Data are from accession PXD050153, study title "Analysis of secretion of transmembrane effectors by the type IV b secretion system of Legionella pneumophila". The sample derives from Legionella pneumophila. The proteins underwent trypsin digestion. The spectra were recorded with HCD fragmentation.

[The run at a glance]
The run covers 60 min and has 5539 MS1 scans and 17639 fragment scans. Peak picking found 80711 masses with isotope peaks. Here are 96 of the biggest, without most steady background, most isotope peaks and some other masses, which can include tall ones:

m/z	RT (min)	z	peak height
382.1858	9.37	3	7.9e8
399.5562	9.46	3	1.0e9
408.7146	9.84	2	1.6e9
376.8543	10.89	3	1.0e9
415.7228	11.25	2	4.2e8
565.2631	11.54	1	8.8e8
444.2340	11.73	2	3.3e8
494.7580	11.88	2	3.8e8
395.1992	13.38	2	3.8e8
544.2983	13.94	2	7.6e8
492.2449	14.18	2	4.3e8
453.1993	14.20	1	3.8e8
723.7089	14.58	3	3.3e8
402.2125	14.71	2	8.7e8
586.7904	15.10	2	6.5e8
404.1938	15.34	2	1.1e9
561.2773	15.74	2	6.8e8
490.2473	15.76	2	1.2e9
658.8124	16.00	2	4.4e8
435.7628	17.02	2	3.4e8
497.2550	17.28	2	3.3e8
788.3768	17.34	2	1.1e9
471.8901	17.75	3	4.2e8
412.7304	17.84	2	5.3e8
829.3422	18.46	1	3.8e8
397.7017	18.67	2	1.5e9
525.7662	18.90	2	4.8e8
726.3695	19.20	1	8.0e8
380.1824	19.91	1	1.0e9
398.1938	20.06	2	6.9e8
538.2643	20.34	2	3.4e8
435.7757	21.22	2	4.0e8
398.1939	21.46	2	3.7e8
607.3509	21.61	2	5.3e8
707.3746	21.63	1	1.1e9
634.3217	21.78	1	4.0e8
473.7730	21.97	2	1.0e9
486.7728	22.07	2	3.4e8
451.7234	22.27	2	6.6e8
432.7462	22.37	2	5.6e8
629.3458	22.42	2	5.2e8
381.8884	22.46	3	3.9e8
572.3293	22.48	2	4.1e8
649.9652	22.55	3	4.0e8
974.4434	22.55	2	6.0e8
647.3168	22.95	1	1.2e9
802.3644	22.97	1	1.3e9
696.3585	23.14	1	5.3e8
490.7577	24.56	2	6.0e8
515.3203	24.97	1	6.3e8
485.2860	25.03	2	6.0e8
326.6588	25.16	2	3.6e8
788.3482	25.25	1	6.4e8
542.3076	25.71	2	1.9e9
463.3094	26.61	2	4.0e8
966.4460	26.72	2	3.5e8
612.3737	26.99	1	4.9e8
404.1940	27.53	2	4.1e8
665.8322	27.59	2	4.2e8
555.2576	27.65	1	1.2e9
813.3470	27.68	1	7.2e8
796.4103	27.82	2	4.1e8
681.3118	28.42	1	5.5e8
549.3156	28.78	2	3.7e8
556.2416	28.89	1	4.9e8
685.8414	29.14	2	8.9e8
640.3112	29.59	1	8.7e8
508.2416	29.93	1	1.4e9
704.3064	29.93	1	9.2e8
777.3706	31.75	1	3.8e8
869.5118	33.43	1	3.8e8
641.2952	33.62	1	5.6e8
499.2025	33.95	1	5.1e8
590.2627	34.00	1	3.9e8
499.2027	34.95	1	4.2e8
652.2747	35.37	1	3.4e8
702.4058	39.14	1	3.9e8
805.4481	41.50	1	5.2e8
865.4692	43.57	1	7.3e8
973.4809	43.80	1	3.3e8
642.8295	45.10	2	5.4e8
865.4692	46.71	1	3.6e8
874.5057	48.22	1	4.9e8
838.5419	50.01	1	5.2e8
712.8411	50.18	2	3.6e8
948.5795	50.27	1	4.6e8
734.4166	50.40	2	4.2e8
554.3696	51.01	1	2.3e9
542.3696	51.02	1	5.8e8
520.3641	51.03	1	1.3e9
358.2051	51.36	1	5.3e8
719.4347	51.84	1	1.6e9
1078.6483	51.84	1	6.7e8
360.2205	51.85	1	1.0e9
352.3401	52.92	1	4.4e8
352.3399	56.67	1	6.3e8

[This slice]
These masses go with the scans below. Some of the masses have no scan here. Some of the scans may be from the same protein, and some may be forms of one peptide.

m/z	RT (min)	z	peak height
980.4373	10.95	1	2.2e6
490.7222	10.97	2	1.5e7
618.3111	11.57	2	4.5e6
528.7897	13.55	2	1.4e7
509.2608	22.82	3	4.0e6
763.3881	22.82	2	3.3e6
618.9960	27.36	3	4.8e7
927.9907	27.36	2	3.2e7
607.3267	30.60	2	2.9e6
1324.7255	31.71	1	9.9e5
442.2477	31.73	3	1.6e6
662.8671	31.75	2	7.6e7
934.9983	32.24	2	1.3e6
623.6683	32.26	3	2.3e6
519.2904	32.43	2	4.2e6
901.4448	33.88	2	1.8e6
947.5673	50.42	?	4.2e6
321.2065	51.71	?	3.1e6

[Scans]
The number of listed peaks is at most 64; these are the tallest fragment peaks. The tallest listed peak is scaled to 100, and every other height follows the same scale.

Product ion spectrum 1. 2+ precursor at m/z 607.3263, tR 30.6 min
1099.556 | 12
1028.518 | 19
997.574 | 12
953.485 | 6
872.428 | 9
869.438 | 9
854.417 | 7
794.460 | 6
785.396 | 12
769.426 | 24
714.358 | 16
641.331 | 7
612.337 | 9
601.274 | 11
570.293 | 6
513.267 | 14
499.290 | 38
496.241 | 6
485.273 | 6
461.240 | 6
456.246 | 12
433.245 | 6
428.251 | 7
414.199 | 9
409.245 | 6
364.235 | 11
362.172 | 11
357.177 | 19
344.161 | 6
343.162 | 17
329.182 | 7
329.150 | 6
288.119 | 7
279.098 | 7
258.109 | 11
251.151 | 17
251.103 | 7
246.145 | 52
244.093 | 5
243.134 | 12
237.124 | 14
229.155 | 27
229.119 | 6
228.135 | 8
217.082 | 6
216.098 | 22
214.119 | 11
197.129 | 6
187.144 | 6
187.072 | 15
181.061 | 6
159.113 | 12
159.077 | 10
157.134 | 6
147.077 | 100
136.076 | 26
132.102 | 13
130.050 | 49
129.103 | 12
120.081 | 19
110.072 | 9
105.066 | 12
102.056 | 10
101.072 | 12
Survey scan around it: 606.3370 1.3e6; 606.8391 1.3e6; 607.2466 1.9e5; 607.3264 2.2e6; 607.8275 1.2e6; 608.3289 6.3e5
Peak identities: {"101.072": "Imm-Q", "102.056": "Imm-E", "130.050": "y1-NH3", "147.077": "y1", "214.119": "b2", "228.135": "y2-H2O", "229.119": "y2-NH3", "246.145": "y2", "258.109": "int(GEA)", "343.162": "b3", "357.177": "int(NEL)", "414.199": "int(NELG)", "428.251": "a4", "456.246": "b4", "485.273": "a5", "496.241": "b5-NH3", "513.267": "b5", "612.337": "b6", "869.438": "b9"}
ID: VNELGVGEAVVQ (prob. 0.99)
Source protein: Protein translocase subunit SecD (secD, A0A128WSD9)

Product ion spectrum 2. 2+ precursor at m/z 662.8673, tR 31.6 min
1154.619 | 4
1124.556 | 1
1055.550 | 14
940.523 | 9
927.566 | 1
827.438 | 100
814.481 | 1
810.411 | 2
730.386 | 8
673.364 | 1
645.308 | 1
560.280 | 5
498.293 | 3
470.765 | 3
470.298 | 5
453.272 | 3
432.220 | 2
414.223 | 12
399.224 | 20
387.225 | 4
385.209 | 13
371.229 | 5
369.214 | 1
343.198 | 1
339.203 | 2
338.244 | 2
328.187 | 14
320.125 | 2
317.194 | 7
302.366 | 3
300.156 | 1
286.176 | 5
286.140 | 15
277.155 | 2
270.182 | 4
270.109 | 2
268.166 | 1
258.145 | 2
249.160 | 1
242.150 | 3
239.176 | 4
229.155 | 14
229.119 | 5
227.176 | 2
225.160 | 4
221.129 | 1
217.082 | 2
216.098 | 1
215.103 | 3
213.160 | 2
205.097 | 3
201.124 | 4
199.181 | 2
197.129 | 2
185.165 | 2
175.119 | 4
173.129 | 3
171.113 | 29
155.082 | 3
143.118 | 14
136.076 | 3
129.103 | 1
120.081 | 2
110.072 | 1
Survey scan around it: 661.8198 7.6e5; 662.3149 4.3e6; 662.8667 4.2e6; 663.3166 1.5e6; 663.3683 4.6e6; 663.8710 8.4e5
Peak identities: {"143.118": "a2", "155.082": "int(PG)", "171.113": "b2", "175.119": "y1", "201.124": "int(DL-CO)", "215.103": "int(VD)", "229.119": "int(DL)", "242.150": "int(IQ)", "268.166": "int(LPG)", "270.182": "b3", "286.140": "int(AVD)", "317.194": "y3", "328.187": "int(VDL)", "385.209": "b4", "399.224": "int(AVDL)", "414.223": "y8^2", "432.220": "y4", "470.298": "a5", "470.765": "y9^2", "498.293": "b5", "560.280": "y5", "673.364": "y6", "730.386": "y7", "810.411": "y8-NH3", "827.438": "y8", "940.523": "y9", "1055.550": "y10", "1154.619": "y11"}
ID: VAVDLPGIQDAAR (prob. 0.99)
Source protein: Protein translocase subunit SecD (secD, A0A128WSD9)

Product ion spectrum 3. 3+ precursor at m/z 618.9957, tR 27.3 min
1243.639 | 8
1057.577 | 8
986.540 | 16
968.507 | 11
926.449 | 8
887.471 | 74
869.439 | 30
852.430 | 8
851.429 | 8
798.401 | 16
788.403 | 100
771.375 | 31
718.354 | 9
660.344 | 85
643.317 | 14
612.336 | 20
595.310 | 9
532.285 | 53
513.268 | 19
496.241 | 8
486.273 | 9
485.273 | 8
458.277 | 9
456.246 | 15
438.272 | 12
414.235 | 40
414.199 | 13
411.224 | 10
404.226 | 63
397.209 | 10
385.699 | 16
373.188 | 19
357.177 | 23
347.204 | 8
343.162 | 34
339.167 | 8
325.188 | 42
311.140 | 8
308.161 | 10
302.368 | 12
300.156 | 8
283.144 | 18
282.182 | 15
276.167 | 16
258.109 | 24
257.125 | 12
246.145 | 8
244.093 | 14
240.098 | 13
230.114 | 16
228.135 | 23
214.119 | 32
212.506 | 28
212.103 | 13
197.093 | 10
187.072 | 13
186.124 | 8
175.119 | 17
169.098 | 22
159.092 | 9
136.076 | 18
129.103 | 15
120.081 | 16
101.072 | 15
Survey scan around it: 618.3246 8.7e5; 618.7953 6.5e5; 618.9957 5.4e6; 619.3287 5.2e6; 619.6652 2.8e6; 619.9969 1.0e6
Relative to scan 1, this peptide measures about 641.33 Da heavier. Shared peaks include that scan's b2, b3, b4, b5, b6 and b9. Moved by the same mass: scan 1's y1 to 788.403 (y7 here), y2 to 887.471 (y8 here).
Peak identities: {"101.072": "Imm-Q", "175.119": "y1", "186.124": "a2", "187.072": "int(GE)", "197.093": "b2-NH3", "212.103": "int(GAT-H2O)", "214.119": "b2", "228.135": "int(VQ)", "230.114": "int(GAT)", "240.098": "int(GEA-H2O)", "244.093": "int(NE)", "257.125": "int(QQ)", "258.109": "int(GEA)", "276.167": "y2", "300.156": "int(ELG)", "339.167": "int(NEL-H2O)", "343.162": "b3", "347.204": "y3", "357.177": "int(NEL)", "385.699": "y7-H2O^2", "404.226": "y4", "414.199": "int(NELG)", "456.246": "b4", "485.273": "a5", "496.241": "b5-NH3", "513.268": "b5", "532.285": "y5", "595.310": "b6-NH3", "612.336": "b6", "643.317": "y6-NH3", "660.344": "y6", "771.375": "y7-NH3", "788.403": "y7", "798.401": "b8", "851.429": "b9-H2O", "852.430": "b9-H2O+i", "869.439": "b9", "887.471": "y8", "968.507": "b10", "986.540": "y9", "1057.577": "y10", "1243.639": "y12"}
ID: VNELGVGEAVVQQQGATR (prob. 0.99)
Source protein: Protein translocase subunit SecD (secD, A0A128WSD9)

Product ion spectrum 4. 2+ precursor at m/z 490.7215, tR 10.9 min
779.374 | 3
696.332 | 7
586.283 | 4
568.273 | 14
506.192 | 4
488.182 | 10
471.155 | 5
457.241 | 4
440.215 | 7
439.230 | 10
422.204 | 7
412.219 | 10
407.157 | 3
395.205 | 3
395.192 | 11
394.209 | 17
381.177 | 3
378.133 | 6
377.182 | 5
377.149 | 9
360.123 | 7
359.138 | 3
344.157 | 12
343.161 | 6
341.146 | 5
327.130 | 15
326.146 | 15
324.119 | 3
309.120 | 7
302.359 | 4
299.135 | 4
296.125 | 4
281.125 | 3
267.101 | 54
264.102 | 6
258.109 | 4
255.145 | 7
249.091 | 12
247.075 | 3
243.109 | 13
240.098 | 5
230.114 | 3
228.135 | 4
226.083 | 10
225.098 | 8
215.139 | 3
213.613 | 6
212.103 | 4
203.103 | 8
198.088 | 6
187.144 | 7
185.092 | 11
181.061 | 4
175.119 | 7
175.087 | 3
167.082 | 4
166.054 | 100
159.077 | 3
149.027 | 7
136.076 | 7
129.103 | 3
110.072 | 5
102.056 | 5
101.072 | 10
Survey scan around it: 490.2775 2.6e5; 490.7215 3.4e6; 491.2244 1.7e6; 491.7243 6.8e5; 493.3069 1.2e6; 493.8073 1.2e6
Peak identities: {"101.072": "a1", "102.056": "Imm-E", "166.054": "y1", "187.144": "int(TI-CO)", "203.103": "y2-CH4SO", "212.103": "int(QT-H2O)", "215.139": "int(TI)", "225.098": "b2-H2O", "226.083": "b2-NH3", "230.114": "int(QT)", "240.098": "int(EQ-H2O)", "243.109": "b2", "249.091": "y2-H2O", "258.109": "int(EQ)", "267.101": "y2", "326.146": "b3-H2O", "327.130": "b3-NH3", "344.157": "b3", "377.149": "y3-H2O", "378.133": "y3-NH3", "439.230": "b4-H2O", "440.215": "b4-NH3", "457.241": "b4", "506.192": "y4-H2O", "568.273": "b5-H2O", "586.283": "b5", "696.332": "b6-H2O"}
ID: QNTIEQTM(ox) (prob. 0.99)
Source protein: Protein translocase subunit SecD (secD, A0A128WSD9)

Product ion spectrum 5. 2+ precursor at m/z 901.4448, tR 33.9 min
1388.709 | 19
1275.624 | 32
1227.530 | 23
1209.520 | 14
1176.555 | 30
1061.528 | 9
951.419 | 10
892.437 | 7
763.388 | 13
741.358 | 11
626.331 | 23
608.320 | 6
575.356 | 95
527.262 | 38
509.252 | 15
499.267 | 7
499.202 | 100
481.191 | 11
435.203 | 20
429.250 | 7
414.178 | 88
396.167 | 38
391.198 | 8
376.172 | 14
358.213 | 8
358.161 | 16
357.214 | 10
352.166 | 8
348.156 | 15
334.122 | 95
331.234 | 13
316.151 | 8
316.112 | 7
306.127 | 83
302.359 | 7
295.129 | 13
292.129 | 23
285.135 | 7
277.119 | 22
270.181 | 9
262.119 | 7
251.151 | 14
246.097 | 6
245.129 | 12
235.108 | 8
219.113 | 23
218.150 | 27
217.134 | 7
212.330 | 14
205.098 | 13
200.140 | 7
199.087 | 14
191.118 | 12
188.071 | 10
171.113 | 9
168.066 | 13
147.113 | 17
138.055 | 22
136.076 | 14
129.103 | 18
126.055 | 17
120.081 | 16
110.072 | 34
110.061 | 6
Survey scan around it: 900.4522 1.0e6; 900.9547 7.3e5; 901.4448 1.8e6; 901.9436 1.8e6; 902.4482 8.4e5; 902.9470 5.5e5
Peak identities: {"110.072": "Imm-H", "120.081": "Imm-F", "129.103": "y1-H2O", "147.113": "y1", "200.140": "y2-H2O", "217.134": "int(PF-CO)", "218.150": "y2", "245.129": "int(PF)", "251.151": "int(HL)", "277.119": "b2", "285.135": "int(FH)", "331.234": "y3", "358.213": "int(PFI)", "396.167": "b3-H2O", "414.178": "b3", "429.250": "int(PFIA)", "499.267": "a4", "509.252": "b4-H2O", "527.262": "b4", "575.356": "y5", "608.320": "b5-H2O", "626.331": "b5", "741.358": "b6", "763.388": "y13^2", "892.437": "p-H2O^2", "1061.528": "y9", "1176.555": "y10", "1209.520": "b10-H2O", "1227.530": "b10", "1275.624": "y11", "1388.709": "y12"}
ID: EFHLVDQENDPFIAK (prob. 0.99)
Source protein: Protein translocase subunit SecD (secD, A0A128WSD9)

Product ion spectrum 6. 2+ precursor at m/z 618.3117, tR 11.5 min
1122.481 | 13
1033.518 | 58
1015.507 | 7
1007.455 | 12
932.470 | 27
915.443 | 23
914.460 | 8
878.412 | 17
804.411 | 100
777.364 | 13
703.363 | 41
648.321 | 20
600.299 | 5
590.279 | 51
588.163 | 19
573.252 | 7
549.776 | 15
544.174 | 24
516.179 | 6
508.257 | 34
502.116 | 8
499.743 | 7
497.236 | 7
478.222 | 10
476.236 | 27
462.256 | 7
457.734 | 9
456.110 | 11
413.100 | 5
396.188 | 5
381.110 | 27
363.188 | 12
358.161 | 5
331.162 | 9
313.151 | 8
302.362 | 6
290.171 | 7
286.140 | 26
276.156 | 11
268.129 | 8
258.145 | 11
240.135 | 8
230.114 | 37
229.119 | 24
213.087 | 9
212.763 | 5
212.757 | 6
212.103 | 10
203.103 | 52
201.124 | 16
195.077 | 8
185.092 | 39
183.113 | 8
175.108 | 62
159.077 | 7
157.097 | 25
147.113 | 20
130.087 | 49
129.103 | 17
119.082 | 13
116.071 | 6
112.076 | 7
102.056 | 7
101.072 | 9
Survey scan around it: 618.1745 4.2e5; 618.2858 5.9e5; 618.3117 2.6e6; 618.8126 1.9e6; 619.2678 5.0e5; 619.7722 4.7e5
Peak identities: {"101.072": "Imm-Q", "102.056": "Imm-E", "129.103": "y1-H2O", "130.087": "y1-NH3", "147.113": "y1", "175.108": "a2", "185.092": "b2-H2O", "203.103": "b2", "212.103": "int(TQ-H2O)", "230.114": "int(TQ)", "258.145": "y2-H2O", "276.156": "y2", "286.140": "b3-H2O", "313.151": "int(TTQ-H2O)", "331.162": "int(TTQ)", "457.734": "y8-H2O^2", "476.236": "y4", "508.257": "y9-H2O^2", "573.252": "y5-NH3", "590.279": "y5", "703.363": "y6", "804.411": "y7", "914.460": "y8-H2O", "915.443": "y8-NH3", "932.470": "y8", "1015.507": "y9-H2O", "1033.518": "y9"}
ID: TTTQTINGE(me)EK (prob. 0.85)
Source protein: Protein translocase subunit SecD (secD, A0A128WSD9)

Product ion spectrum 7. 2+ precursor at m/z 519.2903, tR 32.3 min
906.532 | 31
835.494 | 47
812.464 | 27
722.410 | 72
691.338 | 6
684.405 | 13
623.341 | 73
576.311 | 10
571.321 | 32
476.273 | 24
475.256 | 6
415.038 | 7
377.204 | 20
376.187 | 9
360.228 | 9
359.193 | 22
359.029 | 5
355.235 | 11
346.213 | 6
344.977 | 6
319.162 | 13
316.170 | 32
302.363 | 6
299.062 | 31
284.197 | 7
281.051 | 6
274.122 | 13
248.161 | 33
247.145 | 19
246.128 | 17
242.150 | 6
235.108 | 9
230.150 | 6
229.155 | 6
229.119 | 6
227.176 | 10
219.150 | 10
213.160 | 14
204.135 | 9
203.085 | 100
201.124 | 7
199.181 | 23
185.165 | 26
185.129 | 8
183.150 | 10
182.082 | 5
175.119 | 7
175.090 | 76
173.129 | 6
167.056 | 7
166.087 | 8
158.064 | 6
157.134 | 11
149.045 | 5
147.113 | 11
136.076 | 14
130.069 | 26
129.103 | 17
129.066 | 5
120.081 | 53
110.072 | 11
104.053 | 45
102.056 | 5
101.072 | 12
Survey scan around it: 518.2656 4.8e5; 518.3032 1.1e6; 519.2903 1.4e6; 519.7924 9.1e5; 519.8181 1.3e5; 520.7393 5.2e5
Peak identities: {"102.056": "Imm-E", "104.053": "Imm-M", "120.081": "Imm-F", "129.103": "y1-H2O", "147.113": "y1", "157.134": "int(AI-CO)", "175.090": "a2", "185.129": "int(AI)", "185.165": "int(IV-CO)", "201.124": "int(VE-CO)", "203.085": "b2", "213.160": "int(IV)", "219.150": "int(VF-CO)", "229.119": "int(VE)", "230.150": "y2-H2O", "247.145": "int(VF)", "248.161": "y2", "284.197": "int(AIV)", "316.170": "b3", "346.213": "int(VFV)", "359.193": "y3-H2O", "360.228": "int(IVF)", "376.187": "int(FVE)", "377.204": "y3", "475.256": "int(VFVE)", "476.273": "y4", "623.341": "y5", "722.410": "y6", "835.494": "y7", "906.532": "y8"}
ID: MAIVFVETK (prob. 0.99)
Source protein: Protein translocase subunit SecD (secD, A0A128WSD9)
Looks chimeric with: IIQLPEGLR (2+), giving y1 175.119, b2 227.176, b3 355.235, y5 571.321, y6 684.405, y7 812.464

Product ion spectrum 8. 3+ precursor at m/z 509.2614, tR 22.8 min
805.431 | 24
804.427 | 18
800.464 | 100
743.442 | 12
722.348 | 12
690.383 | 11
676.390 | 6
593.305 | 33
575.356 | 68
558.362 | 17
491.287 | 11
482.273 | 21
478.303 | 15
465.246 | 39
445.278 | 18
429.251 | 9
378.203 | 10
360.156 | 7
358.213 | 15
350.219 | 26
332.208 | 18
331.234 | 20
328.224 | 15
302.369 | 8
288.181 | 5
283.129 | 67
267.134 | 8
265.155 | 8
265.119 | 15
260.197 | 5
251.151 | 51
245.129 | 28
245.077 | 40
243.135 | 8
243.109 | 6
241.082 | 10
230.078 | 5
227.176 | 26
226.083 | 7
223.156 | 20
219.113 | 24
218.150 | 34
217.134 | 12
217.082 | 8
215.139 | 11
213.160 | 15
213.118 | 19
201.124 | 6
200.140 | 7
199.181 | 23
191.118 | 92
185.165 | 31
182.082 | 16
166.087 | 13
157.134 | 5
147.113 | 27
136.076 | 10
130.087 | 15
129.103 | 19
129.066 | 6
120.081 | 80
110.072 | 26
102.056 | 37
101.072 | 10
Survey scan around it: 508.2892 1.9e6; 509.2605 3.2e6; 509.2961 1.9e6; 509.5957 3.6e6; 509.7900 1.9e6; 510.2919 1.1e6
Compared with scan 5, the neutral mass is about 276.11 Da lighter. Recurring here: that scan's y1, y2, y3 and y5. Shifted by that mass: scan 5's b4 to 251.151 (b2 here), b5 to 350.219 (b3 here), b6 to 465.246 (b4 here).
Peak identities: {"101.072": "Imm-Q", "102.056": "Imm-E", "110.072": "Imm-H", "120.081": "Imm-F", "129.103": "y1-H2O", "130.087": "y1-NH3", "147.113": "y1", "200.140": "y2-H2O", "201.124": "y2-NH3", "218.150": "y2", "223.156": "a2", "251.151": "b2", "288.181": "y5^2", "331.234": "y3", "332.208": "b3-H2O", "350.219": "b3", "358.213": "int(PFI)", "360.156": "int(DPF)", "429.251": "int(PFIA)", "465.246": "b4", "478.303": "y4", "575.356": "y5", "593.305": "b5", "690.383": "y6", "722.348": "b6", "804.427": "y7"}
ID: HLVDQENDPFIAK (prob. 0.99)
Source protein: Protein translocase subunit SecD (secD, A0A128WSD9)

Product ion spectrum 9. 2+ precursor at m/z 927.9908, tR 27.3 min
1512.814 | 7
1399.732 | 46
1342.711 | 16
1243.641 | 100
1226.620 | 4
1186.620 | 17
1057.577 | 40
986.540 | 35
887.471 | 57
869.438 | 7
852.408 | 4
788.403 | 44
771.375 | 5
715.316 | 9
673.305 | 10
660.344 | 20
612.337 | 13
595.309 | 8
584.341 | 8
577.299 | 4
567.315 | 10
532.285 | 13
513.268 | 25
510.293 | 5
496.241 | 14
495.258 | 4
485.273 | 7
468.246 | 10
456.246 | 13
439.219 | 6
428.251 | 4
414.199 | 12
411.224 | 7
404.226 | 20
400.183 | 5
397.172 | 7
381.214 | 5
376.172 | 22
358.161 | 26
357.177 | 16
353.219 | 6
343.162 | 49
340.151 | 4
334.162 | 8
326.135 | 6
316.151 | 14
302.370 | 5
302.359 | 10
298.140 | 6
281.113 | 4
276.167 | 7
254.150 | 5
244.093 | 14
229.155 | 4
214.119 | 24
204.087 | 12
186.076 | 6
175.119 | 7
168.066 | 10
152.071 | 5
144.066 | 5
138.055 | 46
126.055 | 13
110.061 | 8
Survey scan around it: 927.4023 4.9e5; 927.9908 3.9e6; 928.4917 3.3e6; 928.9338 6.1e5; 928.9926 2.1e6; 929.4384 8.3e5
The same neutral mass as scan 3, in a different charge state and at about the same time. Recurring here: scan 3's y4, y5, y6, y7, y8, y9, y10 and y12.
Peak identities: {"175.119": "y1", "214.119": "b2", "244.093": "int(NE)", "276.167": "y2", "326.135": "b3-NH3", "343.162": "b3", "357.177": "int(NEL)", "404.226": "y4", "414.199": "int(NELG)", "428.251": "a4", "439.219": "b4-NH3", "456.246": "b4", "485.273": "a5", "495.258": "b5-H2O", "496.241": "b5-NH3", "513.268": "b5", "532.285": "y5", "584.341": "a6", "595.309": "b6-NH3", "612.337": "b6", "660.344": "y6", "771.375": "y7-NH3", "788.403": "y7", "852.408": "b9-NH3", "869.438": "b9", "887.471": "y8", "986.540": "y9", "1057.577": "y10", "1186.620": "y11", "1226.620": "y12-NH3", "1243.641": "y12", "1342.711": "y13", "1399.732": "y14", "1512.814": "y15"}
ID: VNELGVGEAVVQQQGATR (prob. 0.98)
Source protein: Protein translocase subunit SecD (secD, A0A128WSD9)

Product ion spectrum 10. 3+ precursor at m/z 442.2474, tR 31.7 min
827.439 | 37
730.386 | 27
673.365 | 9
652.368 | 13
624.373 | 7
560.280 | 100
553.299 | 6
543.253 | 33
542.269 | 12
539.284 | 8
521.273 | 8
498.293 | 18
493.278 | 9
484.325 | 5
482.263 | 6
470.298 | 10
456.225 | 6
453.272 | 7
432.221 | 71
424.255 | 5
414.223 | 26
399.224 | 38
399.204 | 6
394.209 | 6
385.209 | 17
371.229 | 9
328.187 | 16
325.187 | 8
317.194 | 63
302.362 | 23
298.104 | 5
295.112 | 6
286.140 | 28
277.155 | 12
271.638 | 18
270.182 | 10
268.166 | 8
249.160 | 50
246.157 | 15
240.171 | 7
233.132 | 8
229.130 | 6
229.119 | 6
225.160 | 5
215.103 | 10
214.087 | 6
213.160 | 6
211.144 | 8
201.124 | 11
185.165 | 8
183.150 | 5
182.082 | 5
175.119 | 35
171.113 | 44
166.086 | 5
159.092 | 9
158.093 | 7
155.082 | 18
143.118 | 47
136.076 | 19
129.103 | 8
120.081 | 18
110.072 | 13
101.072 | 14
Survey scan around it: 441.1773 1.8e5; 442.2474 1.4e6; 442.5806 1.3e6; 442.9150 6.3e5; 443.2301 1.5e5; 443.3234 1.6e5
The same neutral mass as scan 2, in a different charge state and at about the same time. Shared peaks include that scan's y1, y3, y4, y5, y6, y7, y8 and y8^2.
Peak identities: {"101.072": "Imm-Q", "143.118": "a2", "155.082": "int(PG)", "158.093": "y1-NH3", "171.113": "b2", "175.119": "y1", "183.150": "int(LP-CO)", "201.124": "int(DL-CO)", "211.144": "int(LP)", "215.103": "int(VD)", "229.119": "int(DL)", "229.130": "y2-NH3", "246.157": "y2", "268.166": "int(LPG)", "270.182": "b3", "271.638": "y5-H2O^2", "286.140": "int(AVD)", "317.194": "y3", "328.187": "int(VDL)", "385.209": "b4", "399.224": "int(AVDL)", "414.223": "y8^2", "432.221": "y4", "470.298": "a5", "498.293": "b5", "542.269": "y5-H2O", "543.253": "y5-NH3", "560.280": "y5", "624.373": "a7", "652.368": "b7", "673.365": "y6", "730.386": "y7", "827.439": "y8"}
ID: VAVDLPGIQDAAR (prob. 0.99)
Source protein: Protein translocase subunit SecD (secD, A0A128WSD9)

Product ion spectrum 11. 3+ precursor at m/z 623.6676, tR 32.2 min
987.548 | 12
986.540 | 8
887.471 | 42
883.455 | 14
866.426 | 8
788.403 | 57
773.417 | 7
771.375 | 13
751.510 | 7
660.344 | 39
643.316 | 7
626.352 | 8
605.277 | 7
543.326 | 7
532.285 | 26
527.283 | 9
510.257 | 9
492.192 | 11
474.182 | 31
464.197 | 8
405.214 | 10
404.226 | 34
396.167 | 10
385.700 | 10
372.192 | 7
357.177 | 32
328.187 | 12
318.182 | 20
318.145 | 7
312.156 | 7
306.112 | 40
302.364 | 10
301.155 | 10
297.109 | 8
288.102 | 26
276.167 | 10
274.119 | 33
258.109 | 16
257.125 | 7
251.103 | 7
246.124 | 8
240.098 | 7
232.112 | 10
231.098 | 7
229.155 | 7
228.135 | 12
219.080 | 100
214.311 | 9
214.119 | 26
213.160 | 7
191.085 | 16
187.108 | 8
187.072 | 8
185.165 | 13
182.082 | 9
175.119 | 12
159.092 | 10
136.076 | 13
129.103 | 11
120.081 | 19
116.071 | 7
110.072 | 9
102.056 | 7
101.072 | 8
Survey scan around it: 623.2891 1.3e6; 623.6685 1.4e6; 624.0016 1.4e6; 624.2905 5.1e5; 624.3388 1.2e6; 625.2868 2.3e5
Relative to scan 9, the neutral mass is about 14.01 Da heavier. The peaks in common include scan 9's y1, y2, y4, y5, y6, y7, y8 and y9. Moved by the same mass: scan 9's b3 to 357.177, b5 to 527.283, b6 to 626.352, b9 to 883.455.
Peak identities: {"101.072": "Imm-Q", "102.056": "Imm-E", "175.119": "y1", "214.119": "b2", "240.098": "int(GEA-H2O)", "257.125": "int(QGA)", "258.109": "int(GEA)", "276.167": "y2", "357.177": "b3", "385.700": "y7-H2O^2", "404.226": "y4", "510.257": "b5-NH3", "527.283": "b5", "532.285": "y5", "626.352": "b6", "643.316": "y6-NH3", "660.344": "y6", "771.375": "y7-NH3", "788.403": "y7", "866.426": "b9-NH3", "883.455": "b9", "887.471": "y8", "986.540": "y9"}
ID: VNE(me)LGVGEAVVQQQGATR (prob. 0.85)
Source protein: Protein translocase subunit SecD (secD, A0A128WSD9)

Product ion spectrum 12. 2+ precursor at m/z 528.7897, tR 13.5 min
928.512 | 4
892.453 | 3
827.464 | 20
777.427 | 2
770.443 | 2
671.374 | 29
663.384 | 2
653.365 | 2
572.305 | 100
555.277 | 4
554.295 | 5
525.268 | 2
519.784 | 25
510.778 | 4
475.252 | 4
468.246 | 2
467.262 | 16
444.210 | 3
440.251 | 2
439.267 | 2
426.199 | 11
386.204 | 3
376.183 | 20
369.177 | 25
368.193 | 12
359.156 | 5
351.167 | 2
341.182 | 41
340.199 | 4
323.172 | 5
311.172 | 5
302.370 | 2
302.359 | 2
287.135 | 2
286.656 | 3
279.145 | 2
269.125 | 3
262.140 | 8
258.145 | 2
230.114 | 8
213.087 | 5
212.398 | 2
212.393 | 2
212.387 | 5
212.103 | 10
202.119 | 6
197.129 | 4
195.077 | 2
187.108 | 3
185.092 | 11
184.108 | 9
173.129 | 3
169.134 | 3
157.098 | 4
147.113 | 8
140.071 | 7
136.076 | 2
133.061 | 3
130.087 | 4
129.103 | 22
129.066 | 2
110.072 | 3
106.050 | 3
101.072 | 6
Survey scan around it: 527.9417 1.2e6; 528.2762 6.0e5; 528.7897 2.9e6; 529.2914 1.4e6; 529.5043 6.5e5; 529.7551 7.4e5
Peak identities: {"101.072": "a1", "129.103": "y1-H2O", "130.087": "y1-NH3", "147.113": "y1", "157.098": "int(GV)", "169.134": "int(VP-CO)", "197.129": "int(VP)", "202.119": "a2", "212.103": "b2-H2O", "213.087": "b2-NH3", "230.114": "b2", "258.145": "int(TGV)", "262.140": "y2", "269.125": "b3-H2O", "286.656": "y5^2", "287.135": "b3", "311.172": "int(PVN)", "359.156": "y3-NH3", "368.193": "b4-H2O", "369.177": "b4-NH3", "376.183": "y3", "386.204": "b4", "426.199": "int(PVND)", "467.262": "b5-H2O", "468.246": "b5-NH3", "475.252": "y4", "519.784": "p-H2O^2", "554.295": "y5-H2O", "555.277": "y5-NH3", "572.305": "y5", "653.365": "y6-H2O", "663.384": "b7-H2O", "671.374": "y6", "770.443": "y7", "777.427": "b8-H2O", "827.464": "y8", "892.453": "b9-H2O", "928.512": "y9"}
ID: QTGVVPVNDK (prob. 0.99)
Source protein: Protein translocase subunit SecD (secD, A0A128WSD9)

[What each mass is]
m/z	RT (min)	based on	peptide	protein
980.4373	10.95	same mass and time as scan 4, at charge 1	QNTIEQTM(ox)	secD
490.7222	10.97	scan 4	QNTIEQTM(ox)	secD
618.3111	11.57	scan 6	TTTQTINGE(me)EK	secD
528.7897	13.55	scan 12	QTGVVPVNDK	secD
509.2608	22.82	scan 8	HLVDQENDPFIAK	secD
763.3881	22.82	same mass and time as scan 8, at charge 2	HLVDQENDPFIAK	secD
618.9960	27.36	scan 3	VNELGVGEAVVQQQGATR	secD
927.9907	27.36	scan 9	VNELGVGEAVVQQQGATR	secD
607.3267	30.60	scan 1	VNELGVGEAVVQ	secD
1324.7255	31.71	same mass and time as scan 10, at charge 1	VAVDLPGIQDAAR	secD
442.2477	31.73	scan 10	VAVDLPGIQDAAR	secD
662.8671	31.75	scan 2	VAVDLPGIQDAAR	secD
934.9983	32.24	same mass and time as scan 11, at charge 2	VNE(me)LGVGEAVVQQQGATR	secD
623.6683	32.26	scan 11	VNE(me)LGVGEAVVQQQGATR	secD
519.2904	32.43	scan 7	MAIVFVETK	secD
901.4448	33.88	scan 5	EFHLVDQENDPFIAK	secD
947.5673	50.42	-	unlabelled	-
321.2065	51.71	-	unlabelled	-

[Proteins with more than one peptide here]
- Scans 1, 2, 3, 4, 5, 6, 7, 8, 9, 10, 11 and 12: 9 peptides of Protein translocase subunit SecD (secD, A0A128WSD9). These scans cover residues 224-231, 238-268, 280-304 and 366-385 of its 618 residues.